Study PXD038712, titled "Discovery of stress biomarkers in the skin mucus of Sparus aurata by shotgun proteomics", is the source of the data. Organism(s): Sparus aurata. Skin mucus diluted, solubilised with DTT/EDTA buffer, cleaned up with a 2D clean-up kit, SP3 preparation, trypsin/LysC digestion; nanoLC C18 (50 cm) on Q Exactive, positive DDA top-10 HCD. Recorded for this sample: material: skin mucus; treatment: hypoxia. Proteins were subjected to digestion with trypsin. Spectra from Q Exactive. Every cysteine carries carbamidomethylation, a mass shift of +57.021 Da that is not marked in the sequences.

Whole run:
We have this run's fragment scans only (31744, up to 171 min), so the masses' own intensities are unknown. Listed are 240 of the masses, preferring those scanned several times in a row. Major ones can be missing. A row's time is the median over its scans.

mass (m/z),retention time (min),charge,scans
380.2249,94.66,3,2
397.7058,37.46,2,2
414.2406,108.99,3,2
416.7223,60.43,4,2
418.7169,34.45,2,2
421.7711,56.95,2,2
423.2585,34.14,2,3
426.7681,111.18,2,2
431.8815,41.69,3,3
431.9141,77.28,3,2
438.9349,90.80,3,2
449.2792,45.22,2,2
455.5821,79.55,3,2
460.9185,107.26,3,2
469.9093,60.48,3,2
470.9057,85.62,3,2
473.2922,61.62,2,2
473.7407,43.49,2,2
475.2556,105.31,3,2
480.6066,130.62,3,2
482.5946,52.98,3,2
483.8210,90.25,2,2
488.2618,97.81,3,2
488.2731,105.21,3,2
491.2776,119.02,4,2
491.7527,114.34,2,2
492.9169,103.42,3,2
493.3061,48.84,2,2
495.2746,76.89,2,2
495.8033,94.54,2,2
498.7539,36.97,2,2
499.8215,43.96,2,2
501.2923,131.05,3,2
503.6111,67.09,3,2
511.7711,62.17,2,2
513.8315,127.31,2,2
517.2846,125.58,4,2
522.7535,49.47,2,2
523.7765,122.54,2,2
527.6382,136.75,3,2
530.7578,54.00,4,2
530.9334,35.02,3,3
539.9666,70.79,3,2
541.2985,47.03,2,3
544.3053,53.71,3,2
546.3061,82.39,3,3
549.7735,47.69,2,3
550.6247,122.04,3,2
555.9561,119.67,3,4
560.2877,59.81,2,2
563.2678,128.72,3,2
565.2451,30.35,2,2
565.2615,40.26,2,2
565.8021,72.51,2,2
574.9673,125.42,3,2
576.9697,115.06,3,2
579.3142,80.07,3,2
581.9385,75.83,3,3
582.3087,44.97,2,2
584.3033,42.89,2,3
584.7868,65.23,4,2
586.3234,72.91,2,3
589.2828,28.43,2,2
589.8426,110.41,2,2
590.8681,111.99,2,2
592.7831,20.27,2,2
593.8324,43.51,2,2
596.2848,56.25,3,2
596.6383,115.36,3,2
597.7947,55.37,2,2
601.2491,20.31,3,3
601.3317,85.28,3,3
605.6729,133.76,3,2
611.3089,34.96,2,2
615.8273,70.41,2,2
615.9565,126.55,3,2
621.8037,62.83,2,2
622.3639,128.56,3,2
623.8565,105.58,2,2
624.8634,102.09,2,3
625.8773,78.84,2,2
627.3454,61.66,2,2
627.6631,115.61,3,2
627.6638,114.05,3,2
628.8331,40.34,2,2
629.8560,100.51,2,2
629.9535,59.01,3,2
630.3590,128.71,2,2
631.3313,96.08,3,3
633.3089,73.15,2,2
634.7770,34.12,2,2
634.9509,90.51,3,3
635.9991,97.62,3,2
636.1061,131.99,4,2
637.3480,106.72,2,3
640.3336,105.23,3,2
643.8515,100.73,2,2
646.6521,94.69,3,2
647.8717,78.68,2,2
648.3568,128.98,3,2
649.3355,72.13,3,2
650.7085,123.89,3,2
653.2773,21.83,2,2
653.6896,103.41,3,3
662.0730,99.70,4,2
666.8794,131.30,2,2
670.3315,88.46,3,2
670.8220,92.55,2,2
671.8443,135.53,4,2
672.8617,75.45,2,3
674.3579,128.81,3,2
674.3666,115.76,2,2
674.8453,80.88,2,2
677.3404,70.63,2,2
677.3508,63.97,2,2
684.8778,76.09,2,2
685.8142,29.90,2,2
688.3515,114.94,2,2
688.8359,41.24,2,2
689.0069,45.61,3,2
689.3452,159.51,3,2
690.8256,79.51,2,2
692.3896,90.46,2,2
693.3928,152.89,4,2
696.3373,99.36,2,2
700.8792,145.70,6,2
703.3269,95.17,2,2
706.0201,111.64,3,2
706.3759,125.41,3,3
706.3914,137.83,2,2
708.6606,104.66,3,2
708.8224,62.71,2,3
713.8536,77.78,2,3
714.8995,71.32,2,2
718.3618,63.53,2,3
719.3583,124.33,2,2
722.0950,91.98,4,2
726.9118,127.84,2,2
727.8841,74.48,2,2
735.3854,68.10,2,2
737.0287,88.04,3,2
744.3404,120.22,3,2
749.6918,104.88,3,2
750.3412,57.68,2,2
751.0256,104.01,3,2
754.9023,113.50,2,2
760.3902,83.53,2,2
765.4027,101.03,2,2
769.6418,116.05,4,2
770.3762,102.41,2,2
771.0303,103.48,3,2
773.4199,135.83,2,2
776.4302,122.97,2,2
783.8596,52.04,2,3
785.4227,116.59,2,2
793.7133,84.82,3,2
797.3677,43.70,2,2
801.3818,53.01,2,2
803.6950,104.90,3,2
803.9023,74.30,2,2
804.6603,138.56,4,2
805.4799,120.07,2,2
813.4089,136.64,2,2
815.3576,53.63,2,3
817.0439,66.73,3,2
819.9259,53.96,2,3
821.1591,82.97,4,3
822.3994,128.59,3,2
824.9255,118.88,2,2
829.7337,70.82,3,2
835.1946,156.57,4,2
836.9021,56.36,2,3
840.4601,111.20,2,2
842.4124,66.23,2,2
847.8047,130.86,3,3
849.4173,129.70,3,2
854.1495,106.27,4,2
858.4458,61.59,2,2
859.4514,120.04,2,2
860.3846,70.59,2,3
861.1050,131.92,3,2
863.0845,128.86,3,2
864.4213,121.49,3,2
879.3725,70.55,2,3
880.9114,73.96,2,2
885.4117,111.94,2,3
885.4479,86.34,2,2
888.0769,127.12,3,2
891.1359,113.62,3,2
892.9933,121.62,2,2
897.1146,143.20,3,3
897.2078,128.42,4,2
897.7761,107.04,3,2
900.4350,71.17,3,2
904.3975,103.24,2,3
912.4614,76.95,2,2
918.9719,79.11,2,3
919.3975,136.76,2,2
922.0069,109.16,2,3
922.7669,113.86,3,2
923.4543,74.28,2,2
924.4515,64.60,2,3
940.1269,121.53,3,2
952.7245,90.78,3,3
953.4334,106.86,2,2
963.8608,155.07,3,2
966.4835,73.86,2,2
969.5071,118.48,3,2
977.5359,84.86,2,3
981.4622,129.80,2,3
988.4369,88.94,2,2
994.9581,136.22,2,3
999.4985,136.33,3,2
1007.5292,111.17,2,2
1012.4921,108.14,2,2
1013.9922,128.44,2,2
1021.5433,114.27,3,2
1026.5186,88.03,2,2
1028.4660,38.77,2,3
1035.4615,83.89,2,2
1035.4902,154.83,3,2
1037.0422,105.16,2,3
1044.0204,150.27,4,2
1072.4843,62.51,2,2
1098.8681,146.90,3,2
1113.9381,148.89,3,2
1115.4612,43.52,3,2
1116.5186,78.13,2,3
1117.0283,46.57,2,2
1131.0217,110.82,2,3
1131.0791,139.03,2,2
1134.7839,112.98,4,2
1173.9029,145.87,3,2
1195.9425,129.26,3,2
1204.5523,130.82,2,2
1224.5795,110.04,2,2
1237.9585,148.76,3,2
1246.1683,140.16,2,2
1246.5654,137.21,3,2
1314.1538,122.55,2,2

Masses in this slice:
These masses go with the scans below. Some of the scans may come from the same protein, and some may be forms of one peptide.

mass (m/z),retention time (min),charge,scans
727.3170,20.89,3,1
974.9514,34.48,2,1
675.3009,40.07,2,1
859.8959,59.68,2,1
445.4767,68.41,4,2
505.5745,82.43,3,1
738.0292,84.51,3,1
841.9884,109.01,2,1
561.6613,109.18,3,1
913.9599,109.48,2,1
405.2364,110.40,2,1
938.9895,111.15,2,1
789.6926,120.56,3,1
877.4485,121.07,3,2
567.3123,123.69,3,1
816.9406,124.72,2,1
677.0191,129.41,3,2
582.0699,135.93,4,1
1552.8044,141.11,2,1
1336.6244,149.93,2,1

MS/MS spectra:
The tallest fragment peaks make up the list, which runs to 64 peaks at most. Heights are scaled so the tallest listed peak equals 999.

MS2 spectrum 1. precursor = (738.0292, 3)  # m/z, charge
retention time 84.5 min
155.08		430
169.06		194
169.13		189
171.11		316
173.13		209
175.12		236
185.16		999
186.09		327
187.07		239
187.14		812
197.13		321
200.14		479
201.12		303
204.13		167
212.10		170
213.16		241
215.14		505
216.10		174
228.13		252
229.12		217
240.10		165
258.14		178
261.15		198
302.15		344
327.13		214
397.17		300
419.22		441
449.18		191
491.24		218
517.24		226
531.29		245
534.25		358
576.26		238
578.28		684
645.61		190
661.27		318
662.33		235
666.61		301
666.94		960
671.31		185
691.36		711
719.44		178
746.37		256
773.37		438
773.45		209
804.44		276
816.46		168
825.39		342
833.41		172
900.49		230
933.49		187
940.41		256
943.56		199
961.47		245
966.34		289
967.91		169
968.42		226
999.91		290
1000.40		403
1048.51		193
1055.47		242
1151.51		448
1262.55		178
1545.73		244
Putative IDs:
1. EGLDVSHIQGQDELLSSQEK (prob. 90%)
Annotated peaks:
b_2-H2O 169.06
b_2 187.07
y_2-H2O 258.14
b_4-H2O 397.17
y_4 491.24
y_5 578.28
y_6 691.36
y_7 804.44
b_8-H2O 833.41
y_8 933.49
b_9-H2O 961.47
y_9 1048.51

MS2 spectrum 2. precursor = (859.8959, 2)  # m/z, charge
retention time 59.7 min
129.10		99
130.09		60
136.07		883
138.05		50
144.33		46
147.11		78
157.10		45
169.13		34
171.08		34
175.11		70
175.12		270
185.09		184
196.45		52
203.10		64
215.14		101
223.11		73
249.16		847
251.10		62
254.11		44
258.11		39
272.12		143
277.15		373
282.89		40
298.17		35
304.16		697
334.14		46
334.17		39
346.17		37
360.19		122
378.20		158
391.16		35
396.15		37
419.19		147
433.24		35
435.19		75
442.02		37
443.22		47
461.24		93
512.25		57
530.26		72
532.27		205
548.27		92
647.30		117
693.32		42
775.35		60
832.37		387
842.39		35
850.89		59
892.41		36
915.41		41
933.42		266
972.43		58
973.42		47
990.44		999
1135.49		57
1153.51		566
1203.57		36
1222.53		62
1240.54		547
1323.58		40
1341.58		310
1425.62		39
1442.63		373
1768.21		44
Putative IDs:
1. YLTTSYGTGQDIDER (prob. 99%)
Annotated peaks:
immonium Y 136.07
int. TT-CO 175.11
y_1 175.12
int. TT-H2O 185.09
int. TT 203.10
int. LT 215.14
int. SY-CO 223.11
a_2 249.16
int. SY 251.10
b_2 277.15
y_2 304.16
b_3-H2O 360.19
b_3 378.20
y_3 419.19
b_4-H2O 461.24
y_4 532.27
b_5-H2O 548.27
y_5 647.30
y_6 775.35
y_7 832.37
precursor-H2O(2+) 850.89
y_8-H2O 915.41
y_8 933.42
y_9-H2O 972.43
y_9-NH3 973.42
y_9 990.44
y_10-H2O 1135.49
y_10 1153.51
y_11-H2O 1222.53
y_11 1240.54
y_12-H2O 1323.58
y_12 1341.58
y_13 1442.63

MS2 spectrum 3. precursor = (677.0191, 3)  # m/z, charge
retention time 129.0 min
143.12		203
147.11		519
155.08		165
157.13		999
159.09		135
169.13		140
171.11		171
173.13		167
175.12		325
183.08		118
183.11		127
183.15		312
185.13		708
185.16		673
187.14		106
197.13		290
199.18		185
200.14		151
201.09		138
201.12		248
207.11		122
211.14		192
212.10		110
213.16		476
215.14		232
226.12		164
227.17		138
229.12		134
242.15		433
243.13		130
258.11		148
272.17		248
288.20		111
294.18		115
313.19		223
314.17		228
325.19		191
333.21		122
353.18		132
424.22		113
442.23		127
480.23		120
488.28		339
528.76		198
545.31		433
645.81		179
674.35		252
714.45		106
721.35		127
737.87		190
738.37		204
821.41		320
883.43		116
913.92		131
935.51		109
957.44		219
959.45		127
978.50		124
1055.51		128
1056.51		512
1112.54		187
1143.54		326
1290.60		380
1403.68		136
Putative IDs:
1. ALEAGIAIFSPHTSWDSVK (prob. 99%)
Annotated peaks:
y_1 147.11
a_2 157.13
immonium W 159.09
b_2 185.13
int. AGI 242.15
int. EAG 258.11
int. AGIA 313.19
b_3 314.17
y_3 333.21
b_5-H2O 424.22
b_5 442.23
y_8(2+) 480.23
y_9(2+) 528.76
y_11(2+) 645.81
y_6 721.35
y_13(2+) 737.87
y_13(2+) M+1 738.37
b_17-H2O(2+) 883.43
y_8 959.45
y_9 1056.51
y_10 1143.54
y_11 1290.60
y_12 1403.68
Likely interfering peptide: IVVGSDDQTGSFFEGPPFK (3+), giving b_2 213.16, y_2 294.18, y_4 488.28, y_5 545.31, y_6 674.35, y_7 821.41, y_9 1055.51, y_10 1112.54

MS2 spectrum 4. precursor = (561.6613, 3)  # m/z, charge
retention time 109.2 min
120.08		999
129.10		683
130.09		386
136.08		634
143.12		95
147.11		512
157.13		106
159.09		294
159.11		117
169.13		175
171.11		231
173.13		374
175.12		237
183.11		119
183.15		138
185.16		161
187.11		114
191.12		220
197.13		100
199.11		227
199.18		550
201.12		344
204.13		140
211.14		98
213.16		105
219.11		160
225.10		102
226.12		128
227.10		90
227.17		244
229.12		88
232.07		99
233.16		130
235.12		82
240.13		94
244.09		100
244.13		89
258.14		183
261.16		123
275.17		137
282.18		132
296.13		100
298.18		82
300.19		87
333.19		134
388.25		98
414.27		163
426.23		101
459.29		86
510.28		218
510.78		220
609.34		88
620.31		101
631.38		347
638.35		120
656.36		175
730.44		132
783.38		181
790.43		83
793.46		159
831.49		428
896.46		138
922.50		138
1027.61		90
Putative IDs:
1. LSVLDQPVTVATAIQK (prob. 99%)
Annotated peaks:
y_1-H2O 129.10
y_1-NH3 130.09
y_1 147.11
a_2 173.13
b_2-H2O 183.11
b_2 201.12
int. ATA-H2O 226.12
int. ATA 244.13
y_2-NH3 258.14
y_2 275.17
b_3-H2O 282.18
int. PVT 298.18
b_3 300.19
y_3 388.25
int. QPVT 426.23
y_4 459.29
y_6 631.38
b_6-H2O 638.35
b_6 656.36
y_7 730.44
y_8 831.49
y_10 1027.61

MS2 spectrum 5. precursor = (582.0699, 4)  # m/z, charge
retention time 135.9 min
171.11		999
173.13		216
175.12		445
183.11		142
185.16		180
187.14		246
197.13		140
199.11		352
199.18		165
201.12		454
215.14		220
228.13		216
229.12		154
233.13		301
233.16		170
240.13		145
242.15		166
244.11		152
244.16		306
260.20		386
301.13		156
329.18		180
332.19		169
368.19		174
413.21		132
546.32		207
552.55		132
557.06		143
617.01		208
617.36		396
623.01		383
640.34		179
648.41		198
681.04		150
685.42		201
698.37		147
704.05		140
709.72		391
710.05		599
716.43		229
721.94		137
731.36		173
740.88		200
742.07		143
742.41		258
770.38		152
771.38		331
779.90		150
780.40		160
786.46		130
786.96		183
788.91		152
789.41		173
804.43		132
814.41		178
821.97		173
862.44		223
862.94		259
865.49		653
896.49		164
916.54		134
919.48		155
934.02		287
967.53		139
Putative IDs:
1. TPPYHSAEIERPVTVFLQLK (prob. 90%)
Annotated peaks:
a_2 171.11
b_2 199.11
y_2 260.20
y_16(3+) 623.01
y_5 648.41
y_18(3+) 709.72
y_18(3+) M+1 710.05
y_12(2+) 721.94
y_19(3+) 742.07
y_19(3+) M+1 742.41
y_13(2+) 786.46
y_13(2+) M+1 786.96
y_14(2+) 821.97
y_15(2+) 865.49
y_16(2+) 934.02

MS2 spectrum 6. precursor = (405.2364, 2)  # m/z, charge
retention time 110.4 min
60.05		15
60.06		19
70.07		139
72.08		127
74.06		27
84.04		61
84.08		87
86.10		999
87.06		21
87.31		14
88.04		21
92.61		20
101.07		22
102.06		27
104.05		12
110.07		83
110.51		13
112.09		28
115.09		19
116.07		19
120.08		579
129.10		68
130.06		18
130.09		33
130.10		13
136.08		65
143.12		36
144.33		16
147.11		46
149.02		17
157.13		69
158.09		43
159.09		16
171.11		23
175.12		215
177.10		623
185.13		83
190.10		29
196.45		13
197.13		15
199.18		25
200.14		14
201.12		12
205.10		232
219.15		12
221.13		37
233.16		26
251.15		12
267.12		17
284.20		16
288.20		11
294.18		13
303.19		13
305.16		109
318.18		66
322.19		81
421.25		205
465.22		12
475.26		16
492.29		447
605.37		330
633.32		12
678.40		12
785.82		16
Putative IDs:
1. GFLAVFR (prob. 99%)
Annotated peaks:
immonium V 72.08
immonium L/I 86.10
immonium R-NH3 112.09
immonium F 120.08
int. AV-CO 143.12
int. LA-CO 157.13
y_1-NH3 158.09
int. AV 171.11
y_1 175.12
a_2 177.10
int. LA 185.13
b_2 205.10
int. LAV 284.20
y_5(2+) 303.19
y_2-NH3 305.16
b_3 318.18
y_2 322.19
y_3 421.25
y_4-NH3 475.26
y_4 492.29
y_5 605.37

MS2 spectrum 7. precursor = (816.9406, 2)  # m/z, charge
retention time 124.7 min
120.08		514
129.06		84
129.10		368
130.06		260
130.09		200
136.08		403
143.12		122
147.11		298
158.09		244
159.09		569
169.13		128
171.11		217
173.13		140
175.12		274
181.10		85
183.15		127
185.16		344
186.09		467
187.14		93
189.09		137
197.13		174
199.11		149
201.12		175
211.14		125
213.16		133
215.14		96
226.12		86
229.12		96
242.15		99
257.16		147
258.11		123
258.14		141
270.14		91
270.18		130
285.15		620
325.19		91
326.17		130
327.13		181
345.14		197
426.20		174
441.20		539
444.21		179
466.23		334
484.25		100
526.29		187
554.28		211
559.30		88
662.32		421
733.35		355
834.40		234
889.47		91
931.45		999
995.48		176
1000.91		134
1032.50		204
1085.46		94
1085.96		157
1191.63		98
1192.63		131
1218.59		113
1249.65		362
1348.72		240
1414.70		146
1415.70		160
Putative IDs:
1. NAVVGGFVSHYLLEK (prob. 90%)
Annotated peaks:
immonium F 120.08
y_1-H2O 129.10
y_1-NH3 130.09
immonium Y 136.08
y_1 147.11
a_2 158.09
b_2 186.09
a_3 257.16
y_2-H2O 258.14
int. AVV 270.18
b_3 285.15
y_7 889.47
y_10 1192.63
y_11 1249.65
y_12 1348.72

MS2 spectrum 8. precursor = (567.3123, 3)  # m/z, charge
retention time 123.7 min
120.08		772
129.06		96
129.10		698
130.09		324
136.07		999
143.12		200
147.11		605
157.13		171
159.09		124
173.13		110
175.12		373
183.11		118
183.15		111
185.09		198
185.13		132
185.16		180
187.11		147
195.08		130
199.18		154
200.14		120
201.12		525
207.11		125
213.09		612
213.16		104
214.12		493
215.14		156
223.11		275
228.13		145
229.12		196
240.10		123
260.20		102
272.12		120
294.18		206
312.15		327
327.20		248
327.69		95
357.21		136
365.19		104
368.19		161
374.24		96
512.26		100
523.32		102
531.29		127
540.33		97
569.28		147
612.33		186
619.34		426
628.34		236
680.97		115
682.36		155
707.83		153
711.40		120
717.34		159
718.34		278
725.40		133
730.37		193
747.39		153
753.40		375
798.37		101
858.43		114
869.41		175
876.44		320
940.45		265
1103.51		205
Putative IDs:
1. VNIIGDVIEQGSTNLK (prob. 99%)
Annotated peaks:
y_1-H2O 129.10
y_1-NH3 130.09
y_1 147.11
b_2 214.12
y_2 260.20
int. GDV 272.12
b_3 327.20
y_3-NH3 357.21
y_7-H2O(2+) 365.19
y_3 374.24
b_6 612.33
y_6 619.34
b_7 711.40
y_7-NH3 730.37
y_7 747.39
y_8-H2O 858.43
y_8 876.44
Likely interfering peptide: GFGHIGIAVPDVYAACDTFKK (4+), giving b_5 512.26, y_4 523.32, b_6 569.28, b_7 682.36, b_8 753.40, y_6 798.37, y_7 869.41, y_8 940.45, y_9 1103.51

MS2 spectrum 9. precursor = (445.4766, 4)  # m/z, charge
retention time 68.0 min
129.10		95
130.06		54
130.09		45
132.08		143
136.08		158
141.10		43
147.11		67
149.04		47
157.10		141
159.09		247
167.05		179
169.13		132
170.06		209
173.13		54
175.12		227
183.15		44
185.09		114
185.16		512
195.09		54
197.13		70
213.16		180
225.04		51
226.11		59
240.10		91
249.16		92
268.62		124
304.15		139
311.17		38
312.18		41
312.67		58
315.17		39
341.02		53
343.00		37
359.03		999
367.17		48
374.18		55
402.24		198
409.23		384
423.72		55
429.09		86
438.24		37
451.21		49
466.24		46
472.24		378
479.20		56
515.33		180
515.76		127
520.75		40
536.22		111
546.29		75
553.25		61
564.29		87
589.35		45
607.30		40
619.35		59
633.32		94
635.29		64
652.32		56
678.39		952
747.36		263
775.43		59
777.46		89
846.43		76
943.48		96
Putative IDs:
1. WATHGVPSPVNSHPHR (prob. 99%)
Annotated peaks:
immonium W 159.09
y_1 175.12
int. PVN 311.17
y_2 312.18
y_8(3+) 315.17
int. ATHG 367.17
y_6(2+) 374.18
y_3 409.23
y_7(2+) 423.72
y_8(2+) 472.24
y_9(2+) 515.76
y_4 546.29
b_5 553.25
y_10(2+) 564.29
y_5 633.32
b_6 652.32
y_6 747.36
y_7 846.43
y_8 943.48

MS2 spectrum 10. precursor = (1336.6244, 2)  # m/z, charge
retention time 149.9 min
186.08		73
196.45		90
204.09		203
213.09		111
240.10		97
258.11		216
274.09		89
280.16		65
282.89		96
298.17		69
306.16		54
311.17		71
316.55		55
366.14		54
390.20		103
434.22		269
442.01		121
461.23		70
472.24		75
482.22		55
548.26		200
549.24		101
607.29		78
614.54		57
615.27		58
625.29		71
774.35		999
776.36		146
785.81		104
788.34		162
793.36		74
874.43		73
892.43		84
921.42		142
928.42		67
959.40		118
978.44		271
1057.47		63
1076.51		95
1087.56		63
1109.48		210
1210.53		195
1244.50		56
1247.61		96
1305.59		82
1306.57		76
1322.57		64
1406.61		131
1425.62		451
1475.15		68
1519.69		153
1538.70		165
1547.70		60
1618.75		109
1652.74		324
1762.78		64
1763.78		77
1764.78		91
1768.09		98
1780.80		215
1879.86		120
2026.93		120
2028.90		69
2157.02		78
Putative IDs:
1. SSTLQEFVQNLSQTMGFPQDQMR (prob. 99%)
Annotated peaks:
b_3-H2O 258.11
y_2 306.16
y_3 434.22
int. TLQE 472.24
y_4 549.24
y_6 774.35
b_7 793.36
b_8-H2O 874.43
b_8 892.43
y_7 921.42
y_8 978.44
y_9 1109.48
y_10 1210.53
b_11 1247.61
y_12 1425.62
y_13 1538.70
y_14 1652.74
y_15-H2O 1762.78
y_15-NH3 1763.78
y_15-NH3 M+1 1764.78
y_15 1780.80
y_16 1879.86
y_17 2026.93

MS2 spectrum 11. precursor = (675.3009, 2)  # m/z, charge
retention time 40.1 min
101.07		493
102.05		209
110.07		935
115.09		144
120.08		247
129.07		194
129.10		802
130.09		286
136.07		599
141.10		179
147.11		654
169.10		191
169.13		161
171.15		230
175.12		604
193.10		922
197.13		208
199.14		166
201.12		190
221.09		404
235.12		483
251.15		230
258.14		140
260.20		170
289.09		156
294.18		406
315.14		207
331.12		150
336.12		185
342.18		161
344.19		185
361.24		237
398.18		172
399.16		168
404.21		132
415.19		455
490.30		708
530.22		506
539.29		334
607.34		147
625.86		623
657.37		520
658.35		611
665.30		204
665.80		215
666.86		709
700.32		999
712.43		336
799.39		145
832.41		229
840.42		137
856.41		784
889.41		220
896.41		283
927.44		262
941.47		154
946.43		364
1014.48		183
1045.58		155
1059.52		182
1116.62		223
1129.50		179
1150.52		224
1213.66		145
Putative IDs:
1. GYDSAGVGIDGGN[Ammonia-loss]GK (prob. 65%)
Annotated peaks:
y_1-H2O 129.10
y_1-NH3 130.09
immonium Y 136.07
y_1 147.11
a_2 193.10
b_2 221.09
int. DSAG 331.12
b_3 336.12
y_5 415.19
y_6 530.22
y_8 700.32
y_9 799.39
y_10 856.41
y_11 927.44
y_12 1014.48
y_13 1129.50

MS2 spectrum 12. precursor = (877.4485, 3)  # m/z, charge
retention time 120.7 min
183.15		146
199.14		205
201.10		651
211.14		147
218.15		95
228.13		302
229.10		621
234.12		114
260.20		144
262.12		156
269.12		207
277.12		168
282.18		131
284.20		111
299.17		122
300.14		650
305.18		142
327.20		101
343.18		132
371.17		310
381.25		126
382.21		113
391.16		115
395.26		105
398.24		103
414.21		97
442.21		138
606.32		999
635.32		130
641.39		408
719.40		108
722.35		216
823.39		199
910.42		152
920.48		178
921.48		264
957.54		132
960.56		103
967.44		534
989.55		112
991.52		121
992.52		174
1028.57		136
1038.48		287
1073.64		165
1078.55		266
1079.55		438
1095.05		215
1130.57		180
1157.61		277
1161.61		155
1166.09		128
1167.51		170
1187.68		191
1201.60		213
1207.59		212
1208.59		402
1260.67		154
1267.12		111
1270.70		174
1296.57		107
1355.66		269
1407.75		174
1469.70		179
Putative IDs:
1. VVAGVLHLGNINFEEAGSTSGGCTIK (prob. 99%)
Annotated peaks:
b_2 199.14
int. VAG 228.13
y_2 260.20
b_4 327.20
int. NFE 391.16
int. LGNI 398.24
y_6 635.32
y_7 722.35
y_8 823.39
y_9 910.42
b_10 960.56
y_10 967.44
y_11 1038.48
b_11 1073.64
y_12 1167.51
b_12 1187.68
y_24-H2O(2+) 1207.59
y_13 1296.57

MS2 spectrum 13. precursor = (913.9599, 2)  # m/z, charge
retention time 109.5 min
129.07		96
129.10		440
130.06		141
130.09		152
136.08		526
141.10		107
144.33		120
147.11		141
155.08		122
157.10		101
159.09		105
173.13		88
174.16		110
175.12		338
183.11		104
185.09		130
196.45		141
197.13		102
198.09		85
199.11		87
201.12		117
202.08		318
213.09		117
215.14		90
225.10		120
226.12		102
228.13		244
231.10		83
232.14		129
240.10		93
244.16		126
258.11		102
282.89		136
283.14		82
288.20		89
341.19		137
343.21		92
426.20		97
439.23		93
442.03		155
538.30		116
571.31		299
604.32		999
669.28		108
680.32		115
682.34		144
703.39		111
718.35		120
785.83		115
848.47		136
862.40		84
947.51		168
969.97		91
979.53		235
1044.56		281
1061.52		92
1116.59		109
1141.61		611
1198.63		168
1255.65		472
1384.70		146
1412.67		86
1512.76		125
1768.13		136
Putative IDs:
1. SNIGAEGGPPPFVPFGQR (prob. 99%)
Annotated peaks:
y_1 175.12
b_2 202.08
int. GAE-H2O 240.10
int. GAE 258.11
b_5-NH3 426.20
int. PPPF 439.23
int. PPPFV 538.30
y_10(2+) 571.31
y_5 604.32
b_8-NH3 669.28
y_6 703.39
b_10-H2O 862.40
y_8 947.51
y_9 1044.56
y_10 1141.61
y_11 1198.63
y_12 1255.65
y_13 1384.70
y_15 1512.76

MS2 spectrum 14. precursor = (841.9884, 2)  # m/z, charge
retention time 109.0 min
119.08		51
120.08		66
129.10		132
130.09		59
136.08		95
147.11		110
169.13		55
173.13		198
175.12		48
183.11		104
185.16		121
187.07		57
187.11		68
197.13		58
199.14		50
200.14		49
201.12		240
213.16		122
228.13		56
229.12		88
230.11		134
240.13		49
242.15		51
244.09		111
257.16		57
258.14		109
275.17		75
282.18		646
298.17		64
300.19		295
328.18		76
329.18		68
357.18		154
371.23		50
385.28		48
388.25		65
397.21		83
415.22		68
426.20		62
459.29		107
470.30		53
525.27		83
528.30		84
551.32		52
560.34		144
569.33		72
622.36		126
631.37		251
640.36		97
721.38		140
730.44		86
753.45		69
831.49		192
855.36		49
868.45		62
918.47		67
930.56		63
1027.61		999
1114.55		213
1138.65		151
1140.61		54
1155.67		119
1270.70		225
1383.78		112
Same neutral mass as scan 4, at another charge and at about the same time. Shared peaks include that scan's y_1, y_2, y_3, y_4, y_6, y_7, y_8 and y_10.
Putative IDs:
1. LSVLDQPVTVATAIQK (prob. 99%)
Annotated peaks:
y_1-H2O 129.10
y_1-NH3 130.09
y_1 147.11
int. PV-CO 169.13
a_2 173.13
b_2-H2O 183.11
int. VL-CO 185.16
int. SV 187.11
int. PV 197.13
b_2 201.12
int. VL 213.16
int. LD 229.12
int. IQ 242.15
int. DQ 244.09
y_2-H2O 257.16
y_2-NH3 258.14
y_2 275.17
b_3-H2O 282.18
int. PVT 298.17
b_3 300.19
int. VLD 328.18
int. LDQ 357.18
y_3-NH3 371.23
y_3 388.25
int. SVLD 415.22
y_4 459.29
b_5 528.30
y_5 560.34
y_11-H2O(2+) 569.33
y_6 631.37
y_7 730.44
y_8 831.49
y_9 930.56
y_10 1027.61
y_11-NH3 1138.65
y_11 1155.67
y_12 1270.70
y_13 1383.78

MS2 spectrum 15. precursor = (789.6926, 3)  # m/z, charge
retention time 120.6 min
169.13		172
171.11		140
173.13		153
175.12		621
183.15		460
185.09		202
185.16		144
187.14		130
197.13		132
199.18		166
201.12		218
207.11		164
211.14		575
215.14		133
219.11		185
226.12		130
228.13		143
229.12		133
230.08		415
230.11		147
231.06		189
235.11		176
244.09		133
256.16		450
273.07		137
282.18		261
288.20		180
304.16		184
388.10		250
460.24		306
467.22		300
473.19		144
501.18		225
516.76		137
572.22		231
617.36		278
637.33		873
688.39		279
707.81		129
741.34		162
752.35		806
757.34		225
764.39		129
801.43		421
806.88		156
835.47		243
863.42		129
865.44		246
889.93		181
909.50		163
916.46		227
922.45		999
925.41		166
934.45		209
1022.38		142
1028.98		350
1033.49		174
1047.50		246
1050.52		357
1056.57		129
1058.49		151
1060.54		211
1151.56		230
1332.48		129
Putative IDs:
1. YM[Oxidation]YDNRENDDISFATLVER (prob. 90%)
Annotated peaks:
y_1 175.12
y_2 304.16
y_5 617.36
y_6 688.39
y_7 835.47
y_15(2+) 889.93
y_17(2+) 1028.98
b_10 1332.48

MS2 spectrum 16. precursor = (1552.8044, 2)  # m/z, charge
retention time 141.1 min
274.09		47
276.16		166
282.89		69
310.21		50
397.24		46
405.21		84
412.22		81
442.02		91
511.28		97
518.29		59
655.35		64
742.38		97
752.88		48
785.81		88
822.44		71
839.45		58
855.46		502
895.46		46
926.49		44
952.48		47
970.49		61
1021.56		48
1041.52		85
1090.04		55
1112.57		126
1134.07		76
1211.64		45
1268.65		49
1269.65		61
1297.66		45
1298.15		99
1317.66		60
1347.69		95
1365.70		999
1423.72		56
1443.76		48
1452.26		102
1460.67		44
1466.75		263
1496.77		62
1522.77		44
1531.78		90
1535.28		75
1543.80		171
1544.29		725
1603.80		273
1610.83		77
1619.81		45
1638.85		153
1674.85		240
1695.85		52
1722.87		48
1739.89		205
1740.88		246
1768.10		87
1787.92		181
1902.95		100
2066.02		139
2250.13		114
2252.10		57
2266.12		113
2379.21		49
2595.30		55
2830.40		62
Putative IDs:
1. NSPLVSQLSLYDIAHTPGVAADLSHIETR (prob. 99%)
Annotated peaks:
y_2 276.16
int. PLV 310.21
int. SPLV 397.24
y_3 405.21
b_4 412.22
b_5 511.28
y_4 518.29
y_5 655.35
y_6 742.38
b_8-NH3 822.44
b_8 839.45
y_7 855.46
b_9 926.49
y_8-H2O 952.48
y_8 970.49
b_10-H2O 1021.56
y_9 1041.52
y_10 1112.57
y_11 1211.64
y_12 1268.65
y_12 M+1 1269.65
y_24(2+) 1297.66
y_24(2+) M+1 1298.15
b_12 1317.66
y_13-H2O 1347.69
y_13 1365.70
y_27-NH3(2+) 1443.76
y_27(2+) 1452.26
y_14 1466.75
precursor-H2O(2+) 1543.80
precursor-NH3(2+) 1544.29
y_15 1603.80
b_15 1638.85
y_16 1674.85
b_16-NH3 1722.87
b_16 1739.89
b_16 M+1 1740.88
y_17 1787.92
y_18 1902.95
y_19 2066.02
b_22 2250.13
y_21 2266.12
y_22 2379.21

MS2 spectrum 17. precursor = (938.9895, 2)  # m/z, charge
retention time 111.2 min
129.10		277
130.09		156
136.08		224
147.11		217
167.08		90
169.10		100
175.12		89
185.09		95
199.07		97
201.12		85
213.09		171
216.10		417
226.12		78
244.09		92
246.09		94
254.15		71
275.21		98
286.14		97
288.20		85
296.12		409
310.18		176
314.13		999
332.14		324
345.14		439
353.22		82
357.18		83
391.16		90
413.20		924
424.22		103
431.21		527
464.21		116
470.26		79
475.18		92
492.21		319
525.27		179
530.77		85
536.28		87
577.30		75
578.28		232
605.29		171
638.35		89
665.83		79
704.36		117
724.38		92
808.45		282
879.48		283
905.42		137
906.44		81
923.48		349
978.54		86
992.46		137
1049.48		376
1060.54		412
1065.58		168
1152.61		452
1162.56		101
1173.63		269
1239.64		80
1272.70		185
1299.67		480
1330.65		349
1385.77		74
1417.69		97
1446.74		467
Putative IDs:
1. TNEFIVIHN[Deamidated]GIITNYK (prob. 99%)
Annotated peaks:
y_1-H2O 129.10
y_1-NH3 130.09
immonium Y 136.08
y_1 147.11
b_2-NH3 199.07
b_2 216.10
int. N[Deamidated]GI 286.14
y_2 310.18
b_3 345.14
int. NEF 391.16
y_3 424.22
a_4 464.21
b_4-NH3 475.18
b_4 492.21
y_4 525.27
y_9(2+) 530.77
b_5 605.29
y_5 638.35
b_6 704.36
y_7 808.45
y_8 923.48
y_9 1060.54
y_10 1173.63
b_11 1239.64
y_11 1272.70
y_12 1385.77

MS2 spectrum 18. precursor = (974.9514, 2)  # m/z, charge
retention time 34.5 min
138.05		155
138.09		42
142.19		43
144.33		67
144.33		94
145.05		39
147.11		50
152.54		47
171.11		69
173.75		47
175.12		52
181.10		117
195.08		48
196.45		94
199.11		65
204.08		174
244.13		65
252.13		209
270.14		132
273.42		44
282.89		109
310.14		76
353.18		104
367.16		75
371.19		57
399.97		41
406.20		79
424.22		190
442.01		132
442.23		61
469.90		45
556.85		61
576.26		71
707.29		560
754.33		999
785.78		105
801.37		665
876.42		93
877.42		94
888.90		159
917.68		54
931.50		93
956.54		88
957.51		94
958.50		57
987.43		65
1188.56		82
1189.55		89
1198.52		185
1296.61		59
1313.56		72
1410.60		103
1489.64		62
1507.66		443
Putative IDs:
1. ATPTAPPDGPGADPGAGGDEAK (prob. 99%)
Annotated peaks:
y_1 147.11
int. TP-CO 171.11
int. TP-H2O 181.10
int. TP 199.11
b_3-H2O 252.13
b_3 270.14
int. PPD 310.14
b_4-H2O 353.18
int. PPDG 367.16
b_4 371.19
b_5-H2O 424.22
b_5 442.23
y_6 576.26
y_17(2+) 754.33
y_9 801.37
y_20(2+) 888.90
y_11 987.43
y_14 1198.52
y_15 1313.56
y_16 1410.60
y_17-H2O 1489.64
y_17 1507.66

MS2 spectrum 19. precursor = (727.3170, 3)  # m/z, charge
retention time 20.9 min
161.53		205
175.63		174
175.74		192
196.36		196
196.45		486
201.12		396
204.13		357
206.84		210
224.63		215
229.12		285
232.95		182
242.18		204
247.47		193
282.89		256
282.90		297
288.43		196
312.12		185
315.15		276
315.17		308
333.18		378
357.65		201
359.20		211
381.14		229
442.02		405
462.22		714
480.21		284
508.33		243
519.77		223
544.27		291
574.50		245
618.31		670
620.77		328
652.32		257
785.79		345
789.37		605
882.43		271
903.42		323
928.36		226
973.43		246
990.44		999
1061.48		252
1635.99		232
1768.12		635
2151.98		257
Putative IDs:
1. QEASVNGSGDSSASNGNGVEEGK (prob. 90%)
Annotated peaks:
int. VE-CO 201.12
y_2 204.13
int. VE 229.12
b_3-NH3 312.12
y_3-H2O 315.17
y_3 333.18
y_4 462.22
y_6 618.31
y_8 789.37
y_9 903.42
b_10-NH3 928.36
y_10-NH3 973.43
y_10 990.44
y_11 1061.48

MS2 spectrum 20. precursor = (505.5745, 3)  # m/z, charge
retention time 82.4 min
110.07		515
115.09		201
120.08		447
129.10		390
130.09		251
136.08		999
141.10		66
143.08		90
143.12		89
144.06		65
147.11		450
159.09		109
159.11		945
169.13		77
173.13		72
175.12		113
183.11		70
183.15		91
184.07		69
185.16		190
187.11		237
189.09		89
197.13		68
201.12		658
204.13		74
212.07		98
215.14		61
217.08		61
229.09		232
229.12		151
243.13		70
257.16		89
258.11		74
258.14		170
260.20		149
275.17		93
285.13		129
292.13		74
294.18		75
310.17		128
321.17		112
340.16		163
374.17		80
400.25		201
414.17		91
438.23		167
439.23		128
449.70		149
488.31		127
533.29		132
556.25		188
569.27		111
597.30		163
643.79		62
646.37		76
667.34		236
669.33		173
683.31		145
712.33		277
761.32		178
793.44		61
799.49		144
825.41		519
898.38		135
Putative IDs:
1. AAFHELYNMYQK (prob. 99%)
Annotated peaks:
immonium H 110.07
a_2 115.09
immonium F 120.08
y_1-H2O 129.10
y_1-NH3 130.09
immonium Y 136.08
b_2 143.08
y_1 147.11
y_2-H2O 257.16
y_2-NH3 258.14
y_2 275.17
int. FHE 414.17
y_3 438.23
b_5 556.25
y_4 569.27
b_6 669.33
y_5 683.31

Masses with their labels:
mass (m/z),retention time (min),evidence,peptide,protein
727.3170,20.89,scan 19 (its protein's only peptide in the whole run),QEASVNGSGDSSASNGNGVEEGK,nasp (rests on one peptide)
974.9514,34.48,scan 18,ATPTAPPDGPGADPGAGGDEAK,SLC12A2
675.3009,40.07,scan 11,GYDSAGVGIDGGN[Ammonia-loss]GK (uncertain),"GFPT1, if the peptide is right"
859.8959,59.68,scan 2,YLTTSYGTGQDIDER,MYO6
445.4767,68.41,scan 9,WATHGVPSPVNSHPHR,GFPT1
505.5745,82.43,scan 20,AAFHELYNMYQK,MYO6
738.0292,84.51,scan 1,EGLDVSHIQGQDELLSSQEK,SLC12A2
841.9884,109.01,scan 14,LSVLDQPVTVATAIQK,nif3l1
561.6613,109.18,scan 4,LSVLDQPVTVATAIQK,nif3l1
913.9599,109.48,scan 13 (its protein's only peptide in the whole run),SNIGAEGGPPPFVPFGQR,TDRD3 (rests on one peptide)
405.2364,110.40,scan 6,GFLAVFR,nif3l1
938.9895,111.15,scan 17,TNEFIVIHN[Deamidated]GIITNYK,GFPT1
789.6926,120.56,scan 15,YM[Oxidation]YDNRENDDISFATLVER,GFPT1
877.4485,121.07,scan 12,VVAGVLHLGNINFEEAGSTSGGCTIK,MYO6
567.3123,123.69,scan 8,VNIIGDVIEQGSTNLK,ADD3
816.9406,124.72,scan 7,NAVVGGFVSHYLLEK,MYO6
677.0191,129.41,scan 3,ALEAGIAIFSPHTSWDSVK,nif3l1
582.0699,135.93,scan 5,TPPYHSAEIERPVTVFLQLK,nfkb2
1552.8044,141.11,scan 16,NSPLVSQLSLYDIAHTPGVAADLSHIETR,MDH2
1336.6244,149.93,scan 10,SSTLQEFVQNLSQTMGFPQDQMR,USP7

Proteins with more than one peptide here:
- Scans 1 and 18: 2 peptides of Solute carrier family 12 member 2 (SLC12A2, A0A671XM00). These scans cover residues 97-118 and 891-910 of its 1175 residues.
- Scans 2, 7, 12 and 20: 4 peptides of Unconventional myosin-VI (MYO6, A0A671USU8). These scans cover residues 167-181, 218-232, 340-365 and 708-719 of its 1268 residues.
- Scans 3, 4, 6 and 14: 3 peptides of NIF3-like protein 1 (nif3l1, A0A671YGQ0). These scans cover residues 167-185, 301-316 and 393-399 of its 425 residues.
- Scans 9, 15 and 17: 3 peptides of glutamine--fructose-6-phosphate transaminase (isomerizing) (GFPT1, A0A671UJ77). These scans cover residues 96-111, 115-130 and 158-176 of its 682 residues. Scan 11 may belong here too.